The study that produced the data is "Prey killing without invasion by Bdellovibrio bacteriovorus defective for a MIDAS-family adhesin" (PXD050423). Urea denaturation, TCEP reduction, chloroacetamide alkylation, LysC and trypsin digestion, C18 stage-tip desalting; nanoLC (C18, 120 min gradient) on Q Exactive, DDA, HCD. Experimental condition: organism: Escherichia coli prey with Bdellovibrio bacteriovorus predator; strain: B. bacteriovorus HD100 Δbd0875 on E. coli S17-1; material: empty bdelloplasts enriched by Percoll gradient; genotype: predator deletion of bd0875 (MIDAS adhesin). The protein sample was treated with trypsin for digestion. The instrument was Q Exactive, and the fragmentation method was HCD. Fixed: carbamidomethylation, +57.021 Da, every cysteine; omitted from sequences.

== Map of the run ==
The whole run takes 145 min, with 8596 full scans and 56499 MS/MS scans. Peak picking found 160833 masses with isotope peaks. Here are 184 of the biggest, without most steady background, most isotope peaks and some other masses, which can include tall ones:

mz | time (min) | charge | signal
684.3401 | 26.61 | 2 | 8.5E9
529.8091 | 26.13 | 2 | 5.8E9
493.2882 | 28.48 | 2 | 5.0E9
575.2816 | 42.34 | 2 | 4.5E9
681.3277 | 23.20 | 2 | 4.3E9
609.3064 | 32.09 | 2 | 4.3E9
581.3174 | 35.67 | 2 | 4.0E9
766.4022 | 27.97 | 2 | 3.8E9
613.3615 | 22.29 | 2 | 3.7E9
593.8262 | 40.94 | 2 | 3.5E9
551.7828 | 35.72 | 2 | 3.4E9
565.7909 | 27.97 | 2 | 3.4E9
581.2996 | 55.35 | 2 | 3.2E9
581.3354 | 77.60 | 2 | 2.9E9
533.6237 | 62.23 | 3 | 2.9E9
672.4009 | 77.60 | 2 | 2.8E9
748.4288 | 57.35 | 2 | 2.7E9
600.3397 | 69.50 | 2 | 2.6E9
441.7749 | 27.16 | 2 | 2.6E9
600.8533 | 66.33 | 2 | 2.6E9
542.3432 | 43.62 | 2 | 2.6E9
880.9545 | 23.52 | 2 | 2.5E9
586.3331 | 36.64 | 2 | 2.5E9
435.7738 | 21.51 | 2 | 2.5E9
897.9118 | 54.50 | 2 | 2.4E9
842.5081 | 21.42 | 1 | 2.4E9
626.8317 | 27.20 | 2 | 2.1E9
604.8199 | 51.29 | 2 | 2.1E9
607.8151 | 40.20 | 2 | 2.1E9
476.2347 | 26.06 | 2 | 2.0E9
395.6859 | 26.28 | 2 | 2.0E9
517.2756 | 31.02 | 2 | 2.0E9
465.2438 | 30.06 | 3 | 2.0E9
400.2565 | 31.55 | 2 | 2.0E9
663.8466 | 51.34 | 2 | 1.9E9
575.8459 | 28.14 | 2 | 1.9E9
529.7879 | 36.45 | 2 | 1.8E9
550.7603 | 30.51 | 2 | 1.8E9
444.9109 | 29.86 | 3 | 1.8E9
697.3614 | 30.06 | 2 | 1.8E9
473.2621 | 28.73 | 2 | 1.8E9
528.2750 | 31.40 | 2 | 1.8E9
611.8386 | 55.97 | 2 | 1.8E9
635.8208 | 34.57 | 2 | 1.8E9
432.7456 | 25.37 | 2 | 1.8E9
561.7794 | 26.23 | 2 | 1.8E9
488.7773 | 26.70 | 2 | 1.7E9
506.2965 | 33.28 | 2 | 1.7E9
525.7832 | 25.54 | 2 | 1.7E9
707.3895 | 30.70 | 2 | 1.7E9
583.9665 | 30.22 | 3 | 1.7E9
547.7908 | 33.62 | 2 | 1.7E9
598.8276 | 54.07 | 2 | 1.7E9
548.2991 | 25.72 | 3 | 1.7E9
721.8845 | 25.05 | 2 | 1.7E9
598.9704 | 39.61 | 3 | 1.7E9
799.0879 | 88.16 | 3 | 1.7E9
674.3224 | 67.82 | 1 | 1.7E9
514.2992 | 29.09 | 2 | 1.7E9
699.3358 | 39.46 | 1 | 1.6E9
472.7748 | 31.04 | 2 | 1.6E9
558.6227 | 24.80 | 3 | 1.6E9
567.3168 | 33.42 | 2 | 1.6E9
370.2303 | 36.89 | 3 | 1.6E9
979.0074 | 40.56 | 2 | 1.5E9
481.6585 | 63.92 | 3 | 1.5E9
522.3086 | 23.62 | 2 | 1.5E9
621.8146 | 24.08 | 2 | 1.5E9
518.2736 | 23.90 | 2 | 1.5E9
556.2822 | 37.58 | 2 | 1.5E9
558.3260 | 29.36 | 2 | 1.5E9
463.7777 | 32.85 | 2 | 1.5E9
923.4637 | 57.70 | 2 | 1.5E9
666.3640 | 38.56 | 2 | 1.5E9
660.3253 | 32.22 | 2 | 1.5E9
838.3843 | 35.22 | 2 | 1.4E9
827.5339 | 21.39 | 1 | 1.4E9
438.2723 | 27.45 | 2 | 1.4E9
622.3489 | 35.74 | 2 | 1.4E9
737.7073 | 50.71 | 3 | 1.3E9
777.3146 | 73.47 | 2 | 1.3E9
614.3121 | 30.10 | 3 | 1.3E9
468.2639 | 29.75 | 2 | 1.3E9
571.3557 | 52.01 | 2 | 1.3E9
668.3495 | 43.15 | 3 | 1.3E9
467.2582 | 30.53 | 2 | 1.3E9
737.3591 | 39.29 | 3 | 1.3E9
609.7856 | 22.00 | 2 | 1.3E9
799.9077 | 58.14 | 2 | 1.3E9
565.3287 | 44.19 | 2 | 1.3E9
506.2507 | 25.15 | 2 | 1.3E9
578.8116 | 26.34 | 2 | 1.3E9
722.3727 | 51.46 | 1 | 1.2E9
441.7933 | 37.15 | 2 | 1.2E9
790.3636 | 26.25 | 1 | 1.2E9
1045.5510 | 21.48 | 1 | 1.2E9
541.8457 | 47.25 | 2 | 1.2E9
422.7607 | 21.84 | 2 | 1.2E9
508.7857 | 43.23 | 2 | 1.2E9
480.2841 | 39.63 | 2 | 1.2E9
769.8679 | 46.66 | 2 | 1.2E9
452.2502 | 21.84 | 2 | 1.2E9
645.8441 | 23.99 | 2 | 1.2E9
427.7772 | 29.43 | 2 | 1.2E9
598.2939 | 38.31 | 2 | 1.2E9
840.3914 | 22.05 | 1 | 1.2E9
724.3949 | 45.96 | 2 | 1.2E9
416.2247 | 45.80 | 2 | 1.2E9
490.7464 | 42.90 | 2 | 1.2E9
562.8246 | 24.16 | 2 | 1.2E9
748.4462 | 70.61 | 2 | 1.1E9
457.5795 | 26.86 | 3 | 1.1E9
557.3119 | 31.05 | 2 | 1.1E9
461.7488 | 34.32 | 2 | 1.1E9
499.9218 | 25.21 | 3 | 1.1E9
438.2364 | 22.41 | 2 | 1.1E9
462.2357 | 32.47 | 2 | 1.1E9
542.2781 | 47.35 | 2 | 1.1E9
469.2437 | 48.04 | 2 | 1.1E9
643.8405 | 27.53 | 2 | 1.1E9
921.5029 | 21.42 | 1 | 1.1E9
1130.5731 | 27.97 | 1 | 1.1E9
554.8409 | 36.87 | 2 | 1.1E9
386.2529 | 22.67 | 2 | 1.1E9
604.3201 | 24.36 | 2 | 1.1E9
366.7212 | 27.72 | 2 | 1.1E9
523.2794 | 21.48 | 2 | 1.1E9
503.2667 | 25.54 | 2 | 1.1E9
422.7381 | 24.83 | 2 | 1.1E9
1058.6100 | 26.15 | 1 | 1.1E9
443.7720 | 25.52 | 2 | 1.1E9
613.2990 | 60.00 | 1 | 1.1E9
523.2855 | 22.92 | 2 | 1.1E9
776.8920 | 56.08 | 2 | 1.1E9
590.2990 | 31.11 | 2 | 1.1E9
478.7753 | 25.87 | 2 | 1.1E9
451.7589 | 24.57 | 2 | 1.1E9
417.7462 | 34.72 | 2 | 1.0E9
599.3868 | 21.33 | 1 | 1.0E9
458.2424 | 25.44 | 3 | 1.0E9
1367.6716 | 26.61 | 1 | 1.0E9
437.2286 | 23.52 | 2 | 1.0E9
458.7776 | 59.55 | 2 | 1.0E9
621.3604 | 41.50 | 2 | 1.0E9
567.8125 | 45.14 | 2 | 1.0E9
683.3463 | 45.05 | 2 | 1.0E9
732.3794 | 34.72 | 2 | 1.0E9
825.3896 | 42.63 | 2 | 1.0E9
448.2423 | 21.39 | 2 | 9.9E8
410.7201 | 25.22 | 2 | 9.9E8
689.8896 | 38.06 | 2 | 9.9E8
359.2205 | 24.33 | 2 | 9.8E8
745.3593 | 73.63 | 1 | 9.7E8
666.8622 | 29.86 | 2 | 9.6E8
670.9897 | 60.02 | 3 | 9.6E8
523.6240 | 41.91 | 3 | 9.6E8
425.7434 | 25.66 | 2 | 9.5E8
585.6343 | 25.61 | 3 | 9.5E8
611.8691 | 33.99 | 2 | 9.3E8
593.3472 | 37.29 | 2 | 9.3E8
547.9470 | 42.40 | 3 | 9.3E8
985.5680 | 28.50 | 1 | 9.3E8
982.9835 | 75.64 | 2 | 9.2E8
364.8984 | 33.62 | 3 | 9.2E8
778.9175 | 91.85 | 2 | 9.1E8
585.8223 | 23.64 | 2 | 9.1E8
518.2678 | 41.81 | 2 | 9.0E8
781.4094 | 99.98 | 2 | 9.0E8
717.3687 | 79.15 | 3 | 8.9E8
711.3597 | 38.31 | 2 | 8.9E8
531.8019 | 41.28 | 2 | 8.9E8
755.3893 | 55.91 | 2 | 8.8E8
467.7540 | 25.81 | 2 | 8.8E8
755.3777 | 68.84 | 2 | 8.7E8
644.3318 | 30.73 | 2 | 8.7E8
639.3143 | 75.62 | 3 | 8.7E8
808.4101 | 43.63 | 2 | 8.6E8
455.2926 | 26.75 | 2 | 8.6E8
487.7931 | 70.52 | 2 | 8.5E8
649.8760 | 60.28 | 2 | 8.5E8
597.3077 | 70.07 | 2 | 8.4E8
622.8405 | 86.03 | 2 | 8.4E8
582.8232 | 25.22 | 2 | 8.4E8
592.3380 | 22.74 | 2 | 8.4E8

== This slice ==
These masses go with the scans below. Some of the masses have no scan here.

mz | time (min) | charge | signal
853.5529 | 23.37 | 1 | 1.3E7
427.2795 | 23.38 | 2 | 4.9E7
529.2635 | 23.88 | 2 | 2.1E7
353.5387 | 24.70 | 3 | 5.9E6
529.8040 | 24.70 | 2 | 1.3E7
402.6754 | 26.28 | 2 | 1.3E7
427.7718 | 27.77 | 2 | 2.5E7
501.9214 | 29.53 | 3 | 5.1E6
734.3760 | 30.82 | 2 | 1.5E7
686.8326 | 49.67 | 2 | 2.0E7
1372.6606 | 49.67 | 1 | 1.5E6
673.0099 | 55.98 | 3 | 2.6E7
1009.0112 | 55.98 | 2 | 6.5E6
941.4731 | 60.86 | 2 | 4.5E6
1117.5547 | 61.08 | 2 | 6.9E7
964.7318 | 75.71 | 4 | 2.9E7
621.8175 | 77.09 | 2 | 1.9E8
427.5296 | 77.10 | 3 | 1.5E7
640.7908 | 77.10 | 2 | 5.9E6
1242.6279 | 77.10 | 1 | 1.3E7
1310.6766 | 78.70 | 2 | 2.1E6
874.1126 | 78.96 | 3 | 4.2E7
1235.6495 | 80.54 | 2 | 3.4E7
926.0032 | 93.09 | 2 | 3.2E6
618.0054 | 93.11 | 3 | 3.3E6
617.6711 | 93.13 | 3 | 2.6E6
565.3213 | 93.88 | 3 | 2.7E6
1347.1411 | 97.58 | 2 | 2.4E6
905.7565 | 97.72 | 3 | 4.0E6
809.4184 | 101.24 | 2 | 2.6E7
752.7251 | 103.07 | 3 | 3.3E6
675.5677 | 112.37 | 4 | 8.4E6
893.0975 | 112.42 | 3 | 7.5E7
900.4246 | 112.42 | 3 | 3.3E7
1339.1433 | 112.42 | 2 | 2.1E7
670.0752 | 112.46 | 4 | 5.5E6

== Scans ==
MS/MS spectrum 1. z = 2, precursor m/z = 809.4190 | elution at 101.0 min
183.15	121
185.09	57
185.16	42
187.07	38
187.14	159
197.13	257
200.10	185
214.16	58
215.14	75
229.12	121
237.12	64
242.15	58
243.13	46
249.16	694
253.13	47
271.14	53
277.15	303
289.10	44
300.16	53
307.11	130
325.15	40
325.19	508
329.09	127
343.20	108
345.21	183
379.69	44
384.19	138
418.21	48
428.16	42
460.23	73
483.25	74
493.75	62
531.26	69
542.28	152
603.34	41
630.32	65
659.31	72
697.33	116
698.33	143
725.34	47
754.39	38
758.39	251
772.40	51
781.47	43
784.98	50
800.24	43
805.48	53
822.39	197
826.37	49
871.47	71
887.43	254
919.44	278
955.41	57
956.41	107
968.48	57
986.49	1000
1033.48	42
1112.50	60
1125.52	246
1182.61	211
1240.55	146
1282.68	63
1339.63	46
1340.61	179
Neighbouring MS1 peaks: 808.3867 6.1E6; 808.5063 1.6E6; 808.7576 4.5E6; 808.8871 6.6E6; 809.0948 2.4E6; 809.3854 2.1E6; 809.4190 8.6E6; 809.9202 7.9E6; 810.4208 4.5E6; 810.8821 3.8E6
Explained peaks: y2 +AF at 237.12 | b2 +VP at 197.13 | b5 +GTQ at 483.25 | b6 +F at 630.32 | b7 +Q at 758.39 | b8 +L at 871.47 | b9 +D at 986.49 | b11 +PV at 1182.61 | y4-H2O at 418.21 | b9-H2O at 968.48 | internal QAA at 271.14 | internal PVQ at 325.19 | internal PGTQ at 384.19 | internal PGTQF at 531.26 | internal PGTQFQ at 659.31
Proposed peptide: VPGTQFQLDPVQAAF, probability 98%

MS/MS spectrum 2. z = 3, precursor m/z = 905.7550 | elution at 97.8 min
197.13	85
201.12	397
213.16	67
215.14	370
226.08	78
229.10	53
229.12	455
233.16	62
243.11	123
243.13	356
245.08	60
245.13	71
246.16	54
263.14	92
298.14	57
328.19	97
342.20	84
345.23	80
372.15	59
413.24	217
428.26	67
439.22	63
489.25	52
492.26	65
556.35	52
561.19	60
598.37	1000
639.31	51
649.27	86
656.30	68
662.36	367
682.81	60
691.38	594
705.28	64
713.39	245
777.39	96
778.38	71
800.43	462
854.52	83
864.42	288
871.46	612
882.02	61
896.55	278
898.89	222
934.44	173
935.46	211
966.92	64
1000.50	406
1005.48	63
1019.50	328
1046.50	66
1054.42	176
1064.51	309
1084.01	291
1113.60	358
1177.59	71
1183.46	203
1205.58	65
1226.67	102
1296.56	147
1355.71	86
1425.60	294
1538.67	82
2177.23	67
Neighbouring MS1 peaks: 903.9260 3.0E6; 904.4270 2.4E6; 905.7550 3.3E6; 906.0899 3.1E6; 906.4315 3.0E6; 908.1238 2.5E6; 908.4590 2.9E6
Explained peaks: y2 +AR at 246.16 | y3 +V at 345.23 | y4 +M[Oxidation] at 492.26 | y6 +GI at 662.36 | y7 +D at 777.39 | y8 +S at 864.42 | y9 +A at 935.46 | y10 +E at 1064.51 | y11 +L at 1177.59 | b2 +IE at 243.13 | b11 at 1296.56 | b12 +E at 1425.60 | b13 +I at 1538.67 | y4-CH4SO at 428.26 | y6-CH4SO at 598.37 | y7-CH4SO at 713.39 | y8-CH4SO at 800.43 | y9-CH4SO at 871.46 | y10-CH4SO at 1000.50 | y10-H2O at 1046.50 | y11-CH4SO at 1113.60 | y12-CH4SO at 1226.67 | y13-CH4SO at 1355.71 | a2 at 215.14 | internal ENQ at 372.15
Proposed peptide: IENQEGLNNFDEILEASDGIM[Oxidation]VAR with a sodium ion in place of a proton (+21.982 Da); the site is not settled, probability 90%

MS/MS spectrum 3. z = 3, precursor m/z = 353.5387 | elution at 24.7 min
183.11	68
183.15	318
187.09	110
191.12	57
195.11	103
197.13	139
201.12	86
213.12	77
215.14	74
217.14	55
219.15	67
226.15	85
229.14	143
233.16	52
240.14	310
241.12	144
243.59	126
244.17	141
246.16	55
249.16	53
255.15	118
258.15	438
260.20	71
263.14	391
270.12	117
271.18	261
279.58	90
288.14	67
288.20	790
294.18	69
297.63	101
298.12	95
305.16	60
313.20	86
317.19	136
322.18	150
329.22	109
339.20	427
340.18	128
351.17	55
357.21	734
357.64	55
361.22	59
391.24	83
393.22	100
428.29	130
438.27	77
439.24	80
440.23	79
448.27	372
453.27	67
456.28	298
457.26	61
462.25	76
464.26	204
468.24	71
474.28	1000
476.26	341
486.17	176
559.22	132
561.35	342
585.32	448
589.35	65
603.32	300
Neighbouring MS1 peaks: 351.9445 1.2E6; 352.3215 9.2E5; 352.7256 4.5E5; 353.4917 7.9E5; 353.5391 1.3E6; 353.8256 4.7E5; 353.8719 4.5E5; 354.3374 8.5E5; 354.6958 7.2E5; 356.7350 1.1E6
Explained peaks: y2 +LR at 288.20 | y3 +W at 474.28 | y4 +E at 603.32 | b2 +KE at 258.15 | b3 +V at 357.21 | b4 +V at 456.28 | y2-NH3 at 271.18 | y4-H2O at 585.32 | b2-H2O at 240.14 | b2-NH3 at 241.12 | b3-H2O at 339.20 | b3-NH3 at 340.18 | b4-H2O at 438.27 | a3 at 329.22
Proposed peptide: KEVVEWLR, probability 99%

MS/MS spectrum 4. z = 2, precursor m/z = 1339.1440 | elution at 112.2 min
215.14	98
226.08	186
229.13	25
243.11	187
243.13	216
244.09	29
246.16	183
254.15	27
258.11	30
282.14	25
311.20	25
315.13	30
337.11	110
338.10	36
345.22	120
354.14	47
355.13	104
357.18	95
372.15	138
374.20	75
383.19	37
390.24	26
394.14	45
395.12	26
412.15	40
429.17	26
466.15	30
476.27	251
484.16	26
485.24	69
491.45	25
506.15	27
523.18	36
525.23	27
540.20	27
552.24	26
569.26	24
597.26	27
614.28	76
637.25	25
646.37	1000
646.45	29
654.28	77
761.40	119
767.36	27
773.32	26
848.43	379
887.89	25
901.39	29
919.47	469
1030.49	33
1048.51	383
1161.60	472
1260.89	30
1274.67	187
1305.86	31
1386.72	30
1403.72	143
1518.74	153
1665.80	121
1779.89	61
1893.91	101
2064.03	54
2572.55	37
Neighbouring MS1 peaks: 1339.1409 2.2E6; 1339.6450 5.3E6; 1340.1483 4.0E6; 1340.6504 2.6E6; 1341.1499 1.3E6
Against scan 2, the neutral mass is about 37.97 Da lighter. Shared peaks include scan 2's b2, y2 and y3.
Explained peaks: y2 +AR at 246.16 | y3 +V at 345.22 | y4 +M at 476.27 | y6 +GI at 646.37 | y7 +D at 761.40 | y8 +S at 848.43 | y9 +A at 919.47 | y10 +E at 1048.51 | y11 +L at 1161.60 | y12 +I at 1274.67 | y13 +E at 1403.72 | y14 +D at 1518.74 | y15 +F at 1665.80 | y16 +N at 1779.89 | y17 +N at 1893.91 | y19 +GL at 2064.03 | b2 +IE at 243.13 | b3 +N at 357.18 | b4 +Q at 485.24 | b5 +E at 614.28 | y2-NH3 at 229.13 | y10-H2O at 1030.49 | b5-NH3 at 597.26 | b6-NH3 at 654.28 | b7-NH3 at 767.36 | a2 at 215.14 | internal EN-H2O at 226.08 | internal NQ at 243.11 | internal EN at 244.09 | internal QE at 258.11 | internal QEG at 315.13 | internal ENQ-H2O at 354.14 | internal ENQ at 372.15 | internal NQEG at 429.17
Proposed peptide: IENQEGLNNFDEILEASDGIMVAR, probability 99%

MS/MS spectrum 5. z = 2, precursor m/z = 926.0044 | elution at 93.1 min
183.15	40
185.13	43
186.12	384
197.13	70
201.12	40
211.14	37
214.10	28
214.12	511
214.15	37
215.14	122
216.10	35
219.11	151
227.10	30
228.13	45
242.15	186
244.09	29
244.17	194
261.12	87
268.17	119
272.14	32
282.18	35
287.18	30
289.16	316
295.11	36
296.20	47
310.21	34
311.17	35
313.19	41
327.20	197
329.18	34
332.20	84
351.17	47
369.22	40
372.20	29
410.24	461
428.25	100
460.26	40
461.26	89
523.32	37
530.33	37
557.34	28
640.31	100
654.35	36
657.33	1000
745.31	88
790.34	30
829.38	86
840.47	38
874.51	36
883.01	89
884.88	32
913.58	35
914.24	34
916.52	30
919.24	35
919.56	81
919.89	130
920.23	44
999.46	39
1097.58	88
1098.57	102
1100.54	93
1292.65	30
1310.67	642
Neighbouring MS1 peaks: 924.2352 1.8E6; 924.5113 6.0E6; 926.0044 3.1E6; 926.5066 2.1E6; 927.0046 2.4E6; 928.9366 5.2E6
Explained peaks: y2 +NR at 289.16 | y6 at 657.33 | y8 +GD at 829.38 | y11 +SAL at 1100.54 | y13 +PL at 1310.67 | b2 +NV at 214.12 | b3 +L at 327.20 | b4 +T at 428.25 | y2-NH3 at 272.14 | y6-NH3 at 640.31 | y13-H2O at 1292.65 | b4-H2O at 410.24 | b5-H2O at 523.32 | a2 at 186.12 | internal IP-CO at 183.15 | internal AL at 185.13 | internal PV at 197.13 | internal LS at 201.12 | internal IP at 211.14 | internal LT at 215.14 | internal ALG at 242.15 | internal SALG at 329.18 | internal PLSA at 369.22
Proposed peptide: NVLTIPLSALGDPVGDNR, probability 90%

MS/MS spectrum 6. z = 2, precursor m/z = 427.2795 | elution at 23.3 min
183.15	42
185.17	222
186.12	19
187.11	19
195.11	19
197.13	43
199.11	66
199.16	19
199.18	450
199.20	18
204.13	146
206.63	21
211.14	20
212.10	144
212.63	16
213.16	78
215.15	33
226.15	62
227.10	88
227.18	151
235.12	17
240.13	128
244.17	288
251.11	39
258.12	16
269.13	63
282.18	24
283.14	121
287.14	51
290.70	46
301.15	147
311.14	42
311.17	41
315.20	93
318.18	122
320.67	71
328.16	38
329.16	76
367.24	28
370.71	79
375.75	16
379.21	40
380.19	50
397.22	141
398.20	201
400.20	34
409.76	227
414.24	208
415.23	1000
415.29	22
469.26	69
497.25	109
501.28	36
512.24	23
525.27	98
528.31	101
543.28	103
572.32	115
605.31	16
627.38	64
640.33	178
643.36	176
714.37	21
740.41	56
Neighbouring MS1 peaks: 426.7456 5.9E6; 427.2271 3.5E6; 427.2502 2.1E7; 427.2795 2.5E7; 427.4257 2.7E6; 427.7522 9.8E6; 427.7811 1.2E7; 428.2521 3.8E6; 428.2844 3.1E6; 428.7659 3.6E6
Explained peaks: y2 +GK at 204.13 | y3 +N at 318.18 | y4 +P at 415.23 | y5 +I at 528.31 | y6 +V at 627.38 | b2 +II at 227.18 | y2-H2O at 186.12 | y2-NH3 at 187.11 | y3-NH3 at 301.15 | y4-H2O at 397.22 | y4-NH3 at 398.20 | a2 at 199.18 | internal PNG at 269.13
Proposed peptide: IIVIPNGK, probability 99%

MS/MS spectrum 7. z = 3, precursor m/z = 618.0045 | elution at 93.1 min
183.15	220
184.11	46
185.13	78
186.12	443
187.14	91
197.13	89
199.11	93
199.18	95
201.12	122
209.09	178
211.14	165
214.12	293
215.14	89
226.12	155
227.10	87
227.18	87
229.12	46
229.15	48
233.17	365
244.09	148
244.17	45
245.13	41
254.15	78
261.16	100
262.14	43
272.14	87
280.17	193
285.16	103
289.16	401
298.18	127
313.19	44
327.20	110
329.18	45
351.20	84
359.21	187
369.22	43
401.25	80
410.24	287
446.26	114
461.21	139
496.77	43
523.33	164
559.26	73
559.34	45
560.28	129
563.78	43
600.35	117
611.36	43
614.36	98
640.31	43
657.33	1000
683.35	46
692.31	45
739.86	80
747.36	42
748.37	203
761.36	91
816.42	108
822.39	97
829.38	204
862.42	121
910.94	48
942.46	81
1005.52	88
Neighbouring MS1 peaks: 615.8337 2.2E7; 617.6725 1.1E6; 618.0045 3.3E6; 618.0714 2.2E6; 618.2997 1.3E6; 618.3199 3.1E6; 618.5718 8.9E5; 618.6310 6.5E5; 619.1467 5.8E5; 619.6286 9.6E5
Explained peaks: y2 +NR at 289.16 | y4 +GD at 461.21 | y5 +V at 560.28 | y6 +P at 657.33 | y8 +GD at 829.38 | y9 +L at 942.46 | b2 +NV at 214.12 | b3 +L at 327.20 | y2-NH3 at 272.14 | y6-NH3 at 640.31 | b4-H2O at 410.24 | b5-H2O at 523.33 | a2 at 186.12 | internal IP-CO at 183.15 | internal AL at 185.13 | internal LT-CO at 187.14 | internal PV at 197.13 | internal LS at 201.12 | internal IP at 211.14 | internal LT at 215.14 | internal PVG at 254.15 | internal PLS-H2O at 280.17 | internal PLS at 298.18 | internal PLSA at 369.22
Proposed peptide: NVLTIPLSALGDPVGDNR isolated at M+1, probability 90%

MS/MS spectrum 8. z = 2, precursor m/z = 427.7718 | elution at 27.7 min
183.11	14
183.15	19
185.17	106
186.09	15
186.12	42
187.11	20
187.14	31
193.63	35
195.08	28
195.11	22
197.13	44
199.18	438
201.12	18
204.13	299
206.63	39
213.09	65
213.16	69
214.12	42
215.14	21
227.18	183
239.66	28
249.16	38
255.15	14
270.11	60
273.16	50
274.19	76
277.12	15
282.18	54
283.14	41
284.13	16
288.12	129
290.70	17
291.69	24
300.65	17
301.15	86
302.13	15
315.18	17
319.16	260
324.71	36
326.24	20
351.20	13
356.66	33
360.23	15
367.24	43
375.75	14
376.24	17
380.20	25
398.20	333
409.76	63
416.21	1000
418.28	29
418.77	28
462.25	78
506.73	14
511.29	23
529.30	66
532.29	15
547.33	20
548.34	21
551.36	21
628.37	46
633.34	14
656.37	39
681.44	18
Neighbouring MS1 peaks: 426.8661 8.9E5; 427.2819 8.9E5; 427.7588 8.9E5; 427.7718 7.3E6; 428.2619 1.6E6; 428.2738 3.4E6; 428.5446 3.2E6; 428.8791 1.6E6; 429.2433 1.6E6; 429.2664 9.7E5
Relative to scan 6, the neutral mass is about 0.98 Da heavier. Recurring here: scan 6's b2 and y2. Moved by the same mass: that scan's y3 to 319.16, y4 to 416.21, y5 to 529.30, y6 to 628.37.
Explained peaks: y2 +GK at 204.13 | y3 +N[Deamidated] at 319.16 | y4 +P at 416.21 | y5 +I at 529.30 | y6 +V at 628.37 | b2 +II at 227.18 | b3 +V at 326.24 | y2-H2O at 186.12 | y2-NH3 at 187.11 | y3-H2O at 301.15 | y3-NH3 at 302.13 | y4-H2O at 398.20 | a2 at 199.18 | internal IV-CO at 185.17 | internal PN[Deamidated] at 213.09 | internal IV at 213.16 | internal PN[Deamidated]G at 270.11
Proposed peptide: IIVIPN[Deamidated]GK, probability 99%

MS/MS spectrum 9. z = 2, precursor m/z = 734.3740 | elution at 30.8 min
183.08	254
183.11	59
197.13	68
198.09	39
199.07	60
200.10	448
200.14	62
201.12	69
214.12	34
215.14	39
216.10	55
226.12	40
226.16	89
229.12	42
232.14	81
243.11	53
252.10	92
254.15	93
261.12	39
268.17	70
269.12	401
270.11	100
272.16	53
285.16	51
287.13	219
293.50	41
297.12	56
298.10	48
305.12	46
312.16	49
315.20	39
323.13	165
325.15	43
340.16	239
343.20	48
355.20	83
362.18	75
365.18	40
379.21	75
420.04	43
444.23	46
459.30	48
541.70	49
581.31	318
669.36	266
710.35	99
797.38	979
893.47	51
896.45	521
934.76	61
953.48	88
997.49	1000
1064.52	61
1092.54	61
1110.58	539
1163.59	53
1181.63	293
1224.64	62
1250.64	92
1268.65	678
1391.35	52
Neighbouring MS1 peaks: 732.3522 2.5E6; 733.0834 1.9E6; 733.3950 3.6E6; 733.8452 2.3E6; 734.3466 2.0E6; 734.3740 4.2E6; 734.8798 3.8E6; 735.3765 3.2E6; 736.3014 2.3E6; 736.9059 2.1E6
Explained peaks: y2 +GR at 232.14 | y3 +F at 379.21 | y5 +TT at 581.31 | y6 +E at 710.35 | y7 +S at 797.38 | y8 +V at 896.45 | y9 +T at 997.49 | y10 +L at 1110.58 | y11 +A at 1181.63 | y12 +S at 1268.65 | b2 +AQ at 200.10 | b3 +S at 287.13 | y3-NH3 at 362.18 | y12-H2O at 1250.64 | b2-NH3 at 183.08 | b3-H2O at 269.12 | b3-NH3 at 270.11 | b4-H2O at 340.16 | internal TV-H2O at 183.11 | internal LT-H2O at 197.13 | internal QS-H2O at 198.09 | internal TV at 201.12 | internal LT at 215.14 | internal QS at 216.10 | internal SAL-H2O at 254.15 | internal SAL at 272.16
Proposed peptide: AQSALTVSETTFGR, probability 99%

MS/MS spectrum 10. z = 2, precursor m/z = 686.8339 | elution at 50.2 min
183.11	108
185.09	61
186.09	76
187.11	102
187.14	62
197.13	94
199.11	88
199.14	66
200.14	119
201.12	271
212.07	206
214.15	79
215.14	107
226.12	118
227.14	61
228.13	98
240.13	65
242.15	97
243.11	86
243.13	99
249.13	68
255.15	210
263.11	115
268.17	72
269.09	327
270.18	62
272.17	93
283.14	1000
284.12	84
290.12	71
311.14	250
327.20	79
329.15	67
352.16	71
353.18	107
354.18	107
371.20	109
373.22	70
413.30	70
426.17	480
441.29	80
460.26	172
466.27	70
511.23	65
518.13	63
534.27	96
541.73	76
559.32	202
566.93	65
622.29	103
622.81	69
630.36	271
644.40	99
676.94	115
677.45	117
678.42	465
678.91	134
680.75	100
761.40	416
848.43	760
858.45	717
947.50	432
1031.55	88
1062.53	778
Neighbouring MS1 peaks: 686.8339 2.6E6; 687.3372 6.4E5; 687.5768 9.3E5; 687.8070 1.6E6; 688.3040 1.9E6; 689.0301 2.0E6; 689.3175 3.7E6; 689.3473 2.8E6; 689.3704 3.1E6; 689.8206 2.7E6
Explained peaks: y2 +PR at 272.17 | y3 +T at 373.22 | y4 +S at 460.26 | y5 +V at 559.32 | y6 +A at 630.36 | y7 +M at 761.40 | y8 +S at 848.43 | y9 +V at 947.50 | y10 +D at 1062.53 | b2 +YF at 311.14 | b3 +D at 426.17 | y2-NH3 at 255.15 | a2 at 283.14 | internal VS at 187.11 | internal TP at 199.11 | internal FD at 263.11 | internal SMA at 290.12
Proposed peptide: YFDVSMAVSTPR, probability 99%

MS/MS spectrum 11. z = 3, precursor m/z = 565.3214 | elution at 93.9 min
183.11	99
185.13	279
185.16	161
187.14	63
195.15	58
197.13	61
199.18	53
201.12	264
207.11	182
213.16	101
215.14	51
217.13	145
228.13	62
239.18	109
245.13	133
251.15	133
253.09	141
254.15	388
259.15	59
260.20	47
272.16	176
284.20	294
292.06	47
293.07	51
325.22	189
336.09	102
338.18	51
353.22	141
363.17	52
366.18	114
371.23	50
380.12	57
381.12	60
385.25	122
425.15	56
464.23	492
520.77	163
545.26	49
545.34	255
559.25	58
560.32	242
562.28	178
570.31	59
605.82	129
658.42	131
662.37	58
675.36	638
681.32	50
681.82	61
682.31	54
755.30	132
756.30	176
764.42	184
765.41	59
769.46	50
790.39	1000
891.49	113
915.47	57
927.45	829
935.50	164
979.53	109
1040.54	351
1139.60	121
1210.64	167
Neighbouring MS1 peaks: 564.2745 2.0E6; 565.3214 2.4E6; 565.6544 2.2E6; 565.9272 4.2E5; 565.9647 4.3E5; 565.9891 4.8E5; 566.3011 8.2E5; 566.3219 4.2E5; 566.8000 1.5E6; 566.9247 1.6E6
Explained peaks: y5 at 562.28 | y6 +I at 675.36 | y6(2+) at 338.18 | y7 +D at 790.39 | y8 +H at 927.45 | y8(2+) at 464.23 | y9 +L at 1040.54 | y9(2+) at 520.77 | y10 +V at 1139.60 | y10(2+) at 570.31 | y11 +A at 1210.64 | y11(2+) at 605.82 | y12(2+) +I at 662.37 | b3 +GLT at 272.16 | b4 +V at 371.23 | y5-NH3 at 545.26 | b3-H2O at 254.15 | b4-H2O at 353.22 | internal TV-H2O at 183.11 | internal IA at 185.13 | internal VI-CO at 185.16 | internal LT-CO at 187.14 | internal LT-H2O at 197.13 | internal TV at 201.12 | internal VI at 213.16 | internal LT at 215.14 | internal IN at 228.13 | internal LH at 251.15 | internal HD at 253.09 | internal VIA at 284.20 | internal LHD at 366.18
Proposed peptide: GLTVIAVLHDINMAAR, probability 99%

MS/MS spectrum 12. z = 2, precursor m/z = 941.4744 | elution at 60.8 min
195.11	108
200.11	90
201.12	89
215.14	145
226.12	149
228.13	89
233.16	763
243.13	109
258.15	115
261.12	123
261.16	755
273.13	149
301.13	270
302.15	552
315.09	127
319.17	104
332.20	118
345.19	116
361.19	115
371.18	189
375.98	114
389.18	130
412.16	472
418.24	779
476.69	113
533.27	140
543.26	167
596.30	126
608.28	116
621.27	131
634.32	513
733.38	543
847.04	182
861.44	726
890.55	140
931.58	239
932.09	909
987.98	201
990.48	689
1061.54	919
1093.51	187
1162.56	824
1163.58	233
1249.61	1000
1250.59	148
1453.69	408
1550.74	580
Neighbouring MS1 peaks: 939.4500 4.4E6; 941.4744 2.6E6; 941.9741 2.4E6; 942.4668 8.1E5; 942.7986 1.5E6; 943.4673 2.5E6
Explained peaks: y3 +SGR at 319.17 | y4 +V at 418.24 | y5 +D at 533.27 | y6 +T at 634.32 | y7 +V at 733.38 | y8 +Q at 861.44 | y9 +E at 990.48 | y10 +A at 1061.54 | y11 +T at 1162.56 | y12 +S at 1249.61 | y14 +GF at 1453.69 | y15 +P at 1550.74 | b2 +IF at 261.16 | b3 +A at 332.20 | y3-NH3 at 302.15 | a2 at 233.16 | internal VT at 201.12 | internal APG at 226.12 | internal QV at 228.13 | internal PGFS at 389.18
Proposed peptide: IFAPGFSTAEQVTDVSGR, probability 99%

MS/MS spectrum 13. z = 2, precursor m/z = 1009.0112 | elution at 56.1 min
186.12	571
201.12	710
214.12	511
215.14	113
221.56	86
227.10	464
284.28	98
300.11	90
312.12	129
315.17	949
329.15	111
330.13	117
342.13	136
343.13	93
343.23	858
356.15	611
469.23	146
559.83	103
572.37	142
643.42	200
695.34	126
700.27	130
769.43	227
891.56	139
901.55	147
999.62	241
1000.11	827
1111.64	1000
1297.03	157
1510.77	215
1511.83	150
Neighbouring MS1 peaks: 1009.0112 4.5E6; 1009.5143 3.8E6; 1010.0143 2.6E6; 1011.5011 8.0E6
Explained peaks: y3 +PVK at 343.23 | y6 +ATK at 643.42 | y10 at 1111.64 | b2 +SI at 201.12 | b3 +N at 315.17 | internal NV-CO at 186.12 | internal NV at 214.12 | internal PE at 227.10 | internal NVD at 329.15 | internal VDD at 330.13 | internal DPE at 342.13 | internal PEE at 356.15
Proposed peptide: SINVDDFDPEELATKPVK, probability 90%

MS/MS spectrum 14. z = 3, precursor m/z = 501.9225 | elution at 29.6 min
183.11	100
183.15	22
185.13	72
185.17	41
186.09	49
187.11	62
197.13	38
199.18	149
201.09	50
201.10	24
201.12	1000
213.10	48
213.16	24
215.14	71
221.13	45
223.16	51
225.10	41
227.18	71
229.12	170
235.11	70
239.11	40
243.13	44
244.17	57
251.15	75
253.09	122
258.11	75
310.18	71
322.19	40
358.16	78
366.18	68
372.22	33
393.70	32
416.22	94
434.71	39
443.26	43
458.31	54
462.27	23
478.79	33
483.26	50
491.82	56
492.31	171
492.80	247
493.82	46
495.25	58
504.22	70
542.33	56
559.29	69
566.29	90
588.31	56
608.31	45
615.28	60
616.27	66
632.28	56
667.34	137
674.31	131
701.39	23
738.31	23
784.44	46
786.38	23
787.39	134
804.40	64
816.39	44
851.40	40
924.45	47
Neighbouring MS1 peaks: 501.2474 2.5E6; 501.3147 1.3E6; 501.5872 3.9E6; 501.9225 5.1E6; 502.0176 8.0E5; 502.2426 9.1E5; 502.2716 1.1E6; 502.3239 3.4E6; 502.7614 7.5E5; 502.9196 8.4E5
Explained peaks: y2 +YK at 310.18 | y4 +GQ at 495.25 | y5 +A at 566.29 | y6 +T at 667.34 | y7 +H at 804.40 | b2 +DI at 229.12 | y7-H2O at 786.38 | y7-H2O(2+) at 393.70 | a2 at 201.12 | y7-H2O 13C at 787.39
Proposed peptide: DIDIELHTAGQYK isolated at M+1, probability 99%

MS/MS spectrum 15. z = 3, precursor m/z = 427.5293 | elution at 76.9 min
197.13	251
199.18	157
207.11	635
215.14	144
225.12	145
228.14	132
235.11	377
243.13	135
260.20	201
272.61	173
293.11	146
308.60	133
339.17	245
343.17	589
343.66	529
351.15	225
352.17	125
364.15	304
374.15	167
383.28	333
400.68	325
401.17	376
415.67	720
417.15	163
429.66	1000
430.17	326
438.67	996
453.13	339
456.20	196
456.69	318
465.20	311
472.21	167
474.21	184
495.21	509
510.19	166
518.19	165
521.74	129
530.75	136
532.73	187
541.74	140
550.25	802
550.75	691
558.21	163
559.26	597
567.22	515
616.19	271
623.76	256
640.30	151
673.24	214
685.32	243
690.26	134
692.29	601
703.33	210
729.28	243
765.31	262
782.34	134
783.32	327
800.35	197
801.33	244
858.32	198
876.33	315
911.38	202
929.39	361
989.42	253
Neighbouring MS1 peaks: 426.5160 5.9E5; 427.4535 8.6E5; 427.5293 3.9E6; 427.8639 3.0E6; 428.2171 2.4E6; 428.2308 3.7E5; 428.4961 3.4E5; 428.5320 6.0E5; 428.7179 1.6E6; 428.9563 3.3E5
Explained peaks: y2 +IK at 260.20 | y7(2+) at 474.21 | y8(2+) +I at 530.75 | y9(2+) +G at 559.26 | b5 at 616.19 | y6-H2O at 800.35 | y6-NH3 at 801.33 | y6-H2O(2+) at 400.68 | y6-NH3(2+) at 401.17 | y7-H2O at 929.39 | y7-H2O(2+) at 465.20 | y8-H2O(2+) at 521.74 | y9-H2O(2+) at 550.25 | y9-NH3(2+) at 550.75 | internal GIED[Cation:Ca] at 453.13
Proposed peptide: YGIEDYLEIK with a calcium ion in place of two protons (+37.947 Da) (unlocalised), probability 90%

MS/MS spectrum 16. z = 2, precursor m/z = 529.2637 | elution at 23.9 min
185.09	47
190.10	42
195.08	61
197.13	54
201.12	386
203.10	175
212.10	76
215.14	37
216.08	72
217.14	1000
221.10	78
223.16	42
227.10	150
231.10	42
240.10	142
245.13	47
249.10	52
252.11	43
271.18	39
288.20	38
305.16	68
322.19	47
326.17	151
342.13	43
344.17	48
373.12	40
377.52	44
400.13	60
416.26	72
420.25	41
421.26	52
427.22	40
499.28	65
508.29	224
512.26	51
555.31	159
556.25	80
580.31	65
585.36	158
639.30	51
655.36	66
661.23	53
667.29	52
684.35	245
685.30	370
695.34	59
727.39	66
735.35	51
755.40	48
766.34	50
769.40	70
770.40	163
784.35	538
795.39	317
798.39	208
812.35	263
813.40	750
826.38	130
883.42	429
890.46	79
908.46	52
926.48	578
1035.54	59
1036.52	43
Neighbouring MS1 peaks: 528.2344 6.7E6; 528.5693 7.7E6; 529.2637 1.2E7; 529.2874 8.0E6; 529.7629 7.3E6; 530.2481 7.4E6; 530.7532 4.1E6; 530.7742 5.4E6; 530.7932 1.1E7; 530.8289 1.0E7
Explained peaks: y4 at 420.25 | y6 +E[Cation:Na]I at 684.35 | y7 +E at 813.40 | y8 +L at 926.48 | b2 +ML at 245.13 | b7 at 812.35 | y7-H2O at 795.39 | y8-H2O at 908.46 | a2 at 217.14 | a7 at 784.35
Proposed peptide: MLEEISSVK with a sodium ion in place of a proton (+21.982 Da); the site is not settled, probability 90%

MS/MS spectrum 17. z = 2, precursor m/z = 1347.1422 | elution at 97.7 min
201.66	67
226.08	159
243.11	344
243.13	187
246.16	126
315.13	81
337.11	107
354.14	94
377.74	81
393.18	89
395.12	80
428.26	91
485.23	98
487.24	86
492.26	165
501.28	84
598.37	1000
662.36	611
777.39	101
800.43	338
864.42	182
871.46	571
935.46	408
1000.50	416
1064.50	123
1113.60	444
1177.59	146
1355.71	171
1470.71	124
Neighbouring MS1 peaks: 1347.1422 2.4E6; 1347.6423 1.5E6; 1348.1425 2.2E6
Compared with scan 4, the neutral mass is about 16.00 Da heavier. The peaks in common include scan 4's b2, b4 and y2. Moved by the same mass: that scan's y4 to 492.26, y6 to 662.36, y7 to 777.39, y8 to 864.42, y9 to 935.46.
Explained peaks: y2 +AR at 246.16 | y4 +M[Oxidation]V at 492.26 | y6 +GI at 662.36 | y7 +D at 777.39 | y8 +S at 864.42 | y9 +A at 935.46 | y10 +E at 1064.50 | y11 +L at 1177.59 | b2 +IE at 243.13 | b4 +NQ at 485.23 | y6-CH4SO at 598.37 | y9-CH4SO at 871.46 | y10-CH4SO at 1000.50 | y13-CH4SO at 1355.71 | internal QEG at 315.13
Proposed peptide: IENQEGLNNFDEILEASDGIM[Oxidation]VAR, probability 90%

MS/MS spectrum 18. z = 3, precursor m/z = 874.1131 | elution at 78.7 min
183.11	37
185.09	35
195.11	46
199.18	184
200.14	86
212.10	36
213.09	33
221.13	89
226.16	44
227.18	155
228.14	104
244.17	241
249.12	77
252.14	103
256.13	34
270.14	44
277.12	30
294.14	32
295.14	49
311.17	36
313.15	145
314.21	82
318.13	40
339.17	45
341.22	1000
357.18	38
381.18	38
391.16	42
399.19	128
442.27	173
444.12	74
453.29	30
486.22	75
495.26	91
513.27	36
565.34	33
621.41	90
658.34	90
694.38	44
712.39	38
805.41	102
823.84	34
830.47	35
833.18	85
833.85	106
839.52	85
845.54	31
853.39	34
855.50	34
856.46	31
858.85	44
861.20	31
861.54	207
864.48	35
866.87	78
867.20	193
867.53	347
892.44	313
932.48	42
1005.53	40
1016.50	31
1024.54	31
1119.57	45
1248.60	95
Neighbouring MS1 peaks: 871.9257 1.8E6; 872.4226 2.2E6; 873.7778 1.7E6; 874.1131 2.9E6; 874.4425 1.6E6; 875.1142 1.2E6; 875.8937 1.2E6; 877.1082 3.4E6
Explained peaks: y2 +PK at 244.17 | y3 +P at 341.22 | y4 +T at 442.27 | y6 +SE at 658.34 | y7 +F at 805.41 | y8 +S at 892.44 | y9 +L at 1005.53 | y10 +N at 1119.57 | y11 +E at 1248.60 | b2 +IL at 227.18 | b3 +S at 314.21 | b7 at 712.39 | b10 +PSQ at 1024.54 | y2-H2O at 226.16 | b6-H2O at 565.34 | b7-H2O at 694.38 | a2 at 199.18 | internal SP at 185.09 | internal PP at 195.11 | internal QV-CO at 200.14 | internal TF-CO at 221.13 | internal QV at 228.14 | internal TF at 249.12 | internal PAT-H2O at 252.14 | internal SPA at 256.13 | internal PAT at 270.14 | internal FE at 277.12 | internal PSQ-H2O at 295.14 | internal PSQ at 313.15 | internal SET at 318.13 | internal ENL-H2O at 339.17 | internal ENL at 357.18 | internal FEN at 391.16 | internal PATE at 399.19 | internal PSQVT at 513.27
Proposed peptide: ILSPATEPSQVTFENLSFSETPPK isolated at M+1, probability 99%

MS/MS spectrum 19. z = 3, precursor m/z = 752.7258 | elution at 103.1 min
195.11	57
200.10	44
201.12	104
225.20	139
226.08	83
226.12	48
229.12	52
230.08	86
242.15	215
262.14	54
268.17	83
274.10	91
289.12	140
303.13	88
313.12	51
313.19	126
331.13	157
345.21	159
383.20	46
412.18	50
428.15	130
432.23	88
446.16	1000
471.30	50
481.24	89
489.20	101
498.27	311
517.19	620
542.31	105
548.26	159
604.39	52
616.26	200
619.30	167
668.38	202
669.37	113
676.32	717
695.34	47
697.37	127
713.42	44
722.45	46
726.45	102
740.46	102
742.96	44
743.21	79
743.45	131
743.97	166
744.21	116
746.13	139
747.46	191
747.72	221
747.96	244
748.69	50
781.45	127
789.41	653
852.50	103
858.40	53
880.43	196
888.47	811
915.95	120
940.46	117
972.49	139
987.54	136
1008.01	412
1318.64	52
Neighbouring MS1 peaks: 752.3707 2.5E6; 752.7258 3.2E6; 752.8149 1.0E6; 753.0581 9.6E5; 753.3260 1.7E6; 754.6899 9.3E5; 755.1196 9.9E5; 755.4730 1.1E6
Explained peaks: y6 at 697.37 | y9 +GAD at 940.46 | y16(2+) at 880.43 | y17(2+) +A at 915.95 | y18(2+) +L at 972.49 | y19(2+) +A at 1008.01 | b2 +IQ at 242.15 | b3 +A at 313.19
Proposed peptide: IQALAGWIAEQIGADVNHATR with a sodium ion in place of a proton (+21.982 Da); the site is not settled, probability 40%

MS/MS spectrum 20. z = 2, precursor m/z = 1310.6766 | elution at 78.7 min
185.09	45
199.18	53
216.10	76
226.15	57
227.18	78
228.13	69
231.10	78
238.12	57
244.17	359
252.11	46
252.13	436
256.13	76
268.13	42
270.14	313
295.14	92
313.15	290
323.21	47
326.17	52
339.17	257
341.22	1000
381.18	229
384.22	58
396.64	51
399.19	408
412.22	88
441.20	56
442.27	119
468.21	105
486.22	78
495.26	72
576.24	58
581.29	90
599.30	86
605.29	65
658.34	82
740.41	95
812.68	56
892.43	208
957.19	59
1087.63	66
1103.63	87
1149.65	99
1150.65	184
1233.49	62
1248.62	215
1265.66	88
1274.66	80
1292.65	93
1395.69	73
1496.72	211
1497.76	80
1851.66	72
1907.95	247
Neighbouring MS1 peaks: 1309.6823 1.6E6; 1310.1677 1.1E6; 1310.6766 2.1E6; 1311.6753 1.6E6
Explained peaks: y2 +PK at 244.17 | y3 +P at 341.22 | y4 +T at 442.27 | y6 +SE at 658.34 | y8 +SF at 892.43 | y11 +ENL at 1248.62 | y12 +F at 1395.69 | y13 +T at 1496.72 | y17 at 1907.95 | b2 +IL at 227.18 | y2-H2O at 226.15 | y3-H2O at 323.21 | a2 at 199.18 | internal SPA-H2O at 238.12 | internal PAT-H2O at 252.13 | internal SPA at 256.13 | internal PAT at 270.14 | internal PSQ-H2O at 295.14 | internal PSQ at 313.15 | internal PATE at 399.19 | internal PSQV at 412.22
Proposed peptide: ILSPATEPSQVTFENLSFSETPPK isolated at M+1, probability 90%

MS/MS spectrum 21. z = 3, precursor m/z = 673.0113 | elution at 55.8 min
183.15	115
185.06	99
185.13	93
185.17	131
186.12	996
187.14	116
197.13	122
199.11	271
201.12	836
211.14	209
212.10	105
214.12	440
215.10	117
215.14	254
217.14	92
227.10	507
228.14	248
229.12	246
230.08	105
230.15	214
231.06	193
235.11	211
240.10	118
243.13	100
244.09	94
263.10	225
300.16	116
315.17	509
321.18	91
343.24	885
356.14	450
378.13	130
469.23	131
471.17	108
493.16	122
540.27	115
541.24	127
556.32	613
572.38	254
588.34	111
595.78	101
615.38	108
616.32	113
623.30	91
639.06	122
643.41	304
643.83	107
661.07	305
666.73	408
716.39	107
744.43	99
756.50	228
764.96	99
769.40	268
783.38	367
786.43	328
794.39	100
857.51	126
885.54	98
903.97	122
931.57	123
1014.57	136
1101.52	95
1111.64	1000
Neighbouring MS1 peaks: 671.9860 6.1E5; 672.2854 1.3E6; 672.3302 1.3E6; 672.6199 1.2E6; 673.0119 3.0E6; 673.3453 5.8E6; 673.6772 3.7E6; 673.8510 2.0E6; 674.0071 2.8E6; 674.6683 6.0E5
Same neutral mass as scan 13, in a different charge state and at about the same time. The peaks in common include that scan's b2, b3, y3, y6 and y10.
Explained peaks: y3 +PVK at 343.24 | y5 +TK at 572.38 | y6 +A at 643.41 | y7 +L at 756.50 | y8 +E at 885.54 | y9 +E at 1014.57 | y10 +P at 1111.64 | y10(2+) at 556.32 | b2 +SI at 201.12 | b3 +N at 315.17 | internal PEE at 356.14 | internal DDF at 378.13 | internal PEEL at 469.23 | internal DPEE at 471.17 | internal DDFD at 493.16 | internal PEELA at 540.27
Proposed peptide: SINVDDFDPEELATKPVK, probability 99%

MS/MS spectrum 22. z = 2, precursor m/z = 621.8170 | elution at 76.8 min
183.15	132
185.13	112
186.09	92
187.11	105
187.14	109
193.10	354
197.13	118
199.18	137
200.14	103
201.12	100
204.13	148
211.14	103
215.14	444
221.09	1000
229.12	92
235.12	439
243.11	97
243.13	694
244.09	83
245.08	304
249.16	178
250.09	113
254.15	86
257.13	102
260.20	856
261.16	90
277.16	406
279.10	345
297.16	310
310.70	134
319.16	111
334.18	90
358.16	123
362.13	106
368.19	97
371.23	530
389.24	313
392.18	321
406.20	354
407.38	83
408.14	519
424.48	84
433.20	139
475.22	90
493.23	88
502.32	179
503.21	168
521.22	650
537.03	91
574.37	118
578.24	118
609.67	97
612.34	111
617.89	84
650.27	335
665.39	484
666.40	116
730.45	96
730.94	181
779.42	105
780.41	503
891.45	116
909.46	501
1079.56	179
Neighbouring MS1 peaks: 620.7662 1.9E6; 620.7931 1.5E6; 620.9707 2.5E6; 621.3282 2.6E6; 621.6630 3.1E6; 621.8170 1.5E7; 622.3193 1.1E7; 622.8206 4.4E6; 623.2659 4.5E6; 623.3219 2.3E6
Explained peaks: y2 +IK at 260.20 | y3 +E at 389.24 | y4 +L at 502.32 | y5 +Y at 665.39 | y6 +D at 780.41 | y7 +E at 909.46 | y9 +GI at 1079.56 | b2 +YG at 221.09 | b3 +I at 334.18 | b5 +ED at 578.24 | y3-H2O at 371.23 | y7-H2O at 891.45 | a2 at 193.10 | internal IED at 358.16 | internal DYL at 392.18 | internal YLE at 406.20 | internal EDY at 408.14 | internal IEDY at 521.22
Proposed peptide: YGIEDYLEIK, probability 99%

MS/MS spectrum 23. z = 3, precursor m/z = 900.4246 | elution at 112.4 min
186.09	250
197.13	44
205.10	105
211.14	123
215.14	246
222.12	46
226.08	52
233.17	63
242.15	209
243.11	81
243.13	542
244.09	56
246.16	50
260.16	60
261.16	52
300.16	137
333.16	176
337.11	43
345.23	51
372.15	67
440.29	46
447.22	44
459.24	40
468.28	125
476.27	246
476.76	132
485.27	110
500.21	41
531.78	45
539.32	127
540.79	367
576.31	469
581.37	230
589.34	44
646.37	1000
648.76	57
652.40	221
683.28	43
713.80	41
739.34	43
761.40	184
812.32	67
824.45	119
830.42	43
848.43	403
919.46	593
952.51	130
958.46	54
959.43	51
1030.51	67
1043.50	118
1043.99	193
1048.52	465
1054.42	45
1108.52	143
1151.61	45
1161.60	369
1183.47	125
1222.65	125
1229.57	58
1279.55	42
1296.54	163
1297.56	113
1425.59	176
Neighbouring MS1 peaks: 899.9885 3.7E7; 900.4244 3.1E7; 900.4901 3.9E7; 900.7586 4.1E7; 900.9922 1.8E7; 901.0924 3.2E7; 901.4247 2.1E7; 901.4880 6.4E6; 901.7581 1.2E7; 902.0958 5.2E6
Relative to scan 2, this peptide measures about 15.99 Da lighter. Shared peaks include scan 2's b2, b11, b12, y2 and y3. Moved by the same mass: scan 2's y4 to 476.27, y6 to 646.37, y7 to 761.40, y8 to 848.43, y9 to 919.46.
Explained peaks: y2 +AR at 246.16 | y3 +V at 345.23 | y4 +M at 476.27 | y5 +I at 589.34 | y6 +G at 646.37 | y7 +D at 761.40 | y8 +S at 848.43 | y9 +A at 919.46 | y10 +E at 1048.52 | y11 +L at 1161.60 | y17(2+) at 958.46 | y19(2+) +GL at 1043.50 | b2 +IE at 243.13 | b11 at 1296.54 | b12 +E at 1425.59 | y4-NH3 at 459.24 | y8-H2O at 830.42 | y10-H2O at 1030.51 | a2 at 215.14 | internal EN-H2O at 226.08 | internal NQ at 243.11 | internal EN at 244.09 | internal EGL at 300.16 | internal ENQ at 372.15 | y19(2+) 13C at 1043.99
Proposed peptide: IENQEGLNNFDEILEASDGIMVAR and a sodium ion in place of a proton (+21.982 Da), position not fixed by the fragments, probability 90%

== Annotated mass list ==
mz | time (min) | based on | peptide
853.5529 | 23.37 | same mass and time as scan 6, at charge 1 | IIVIPNGK
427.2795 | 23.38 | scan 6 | IIVIPNGK
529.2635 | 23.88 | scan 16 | MLEEISSVK, carrying a sodium ion in place of a proton (+21.982 Da) at an undetermined site
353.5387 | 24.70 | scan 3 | KEVVEWLR
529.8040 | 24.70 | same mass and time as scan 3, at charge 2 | KEVVEWLR
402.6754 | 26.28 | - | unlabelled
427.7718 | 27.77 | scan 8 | IIVIPN[Deamidated]GK
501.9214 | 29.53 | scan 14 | DIDIELHTAGQYK isolated at M+1
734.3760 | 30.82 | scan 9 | AQSALTVSETTFGR
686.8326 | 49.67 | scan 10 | YFDVSMAVSTPR
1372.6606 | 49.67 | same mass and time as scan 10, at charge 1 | YFDVSMAVSTPR
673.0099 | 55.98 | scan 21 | SINVDDFDPEELATKPVK
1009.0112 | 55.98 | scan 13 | SINVDDFDPEELATKPVK
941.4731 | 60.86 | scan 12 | IFAPGFSTAEQVTDVSGR
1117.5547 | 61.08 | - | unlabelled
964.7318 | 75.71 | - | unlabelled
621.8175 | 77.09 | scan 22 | YGIEDYLEIK
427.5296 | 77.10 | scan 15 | YGIEDYLEIK plus a calcium ion in place of two protons (+37.947 Da), site not determined
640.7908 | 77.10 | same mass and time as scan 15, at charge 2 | YGIEDYLEIK + a calcium ion in place of two protons (+37.947 Da) (site open)
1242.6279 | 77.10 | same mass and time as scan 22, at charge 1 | YGIEDYLEIK
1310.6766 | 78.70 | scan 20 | ILSPATEPSQVTFENLSFSETPPK isolated at M+1
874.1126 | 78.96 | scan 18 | ILSPATEPSQVTFENLSFSETPPK isolated at M+1
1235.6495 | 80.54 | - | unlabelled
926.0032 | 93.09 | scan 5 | NVLTIPLSALGDPVGDNR
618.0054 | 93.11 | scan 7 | NVLTIPLSALGDPVGDNR isolated at M+1
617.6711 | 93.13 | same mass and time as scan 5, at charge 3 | NVLTIPLSALGDPVGDNR
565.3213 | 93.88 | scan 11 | GLTVIAVLHDINMAAR
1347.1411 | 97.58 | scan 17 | IENQEGLNNFDEILEASDGIM[Oxidation]VAR
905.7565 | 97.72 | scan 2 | IENQEGLNNFDEILEASDGIM[Oxidation]VAR, carrying a sodium ion in place of a proton (+21.982 Da) at an undetermined site
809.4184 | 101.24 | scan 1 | VPGTQFQLDPVQAAF
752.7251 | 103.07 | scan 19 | IQALAGWIAEQIGADVNHATR plus a sodium ion in place of a proton (+21.982 Da), site not determined (only a guess)
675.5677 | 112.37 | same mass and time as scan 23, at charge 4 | IENQEGLNNFDEILEASDGIMVAR with a sodium ion in place of a proton (+21.982 Da); the site is not settled
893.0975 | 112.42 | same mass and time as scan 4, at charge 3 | IENQEGLNNFDEILEASDGIMVAR
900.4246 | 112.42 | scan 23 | IENQEGLNNFDEILEASDGIMVAR with a sodium ion in place of a proton (+21.982 Da); the site is not settled
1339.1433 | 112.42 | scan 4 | IENQEGLNNFDEILEASDGIMVAR
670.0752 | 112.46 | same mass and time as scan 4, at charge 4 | IENQEGLNNFDEILEASDGIMVAR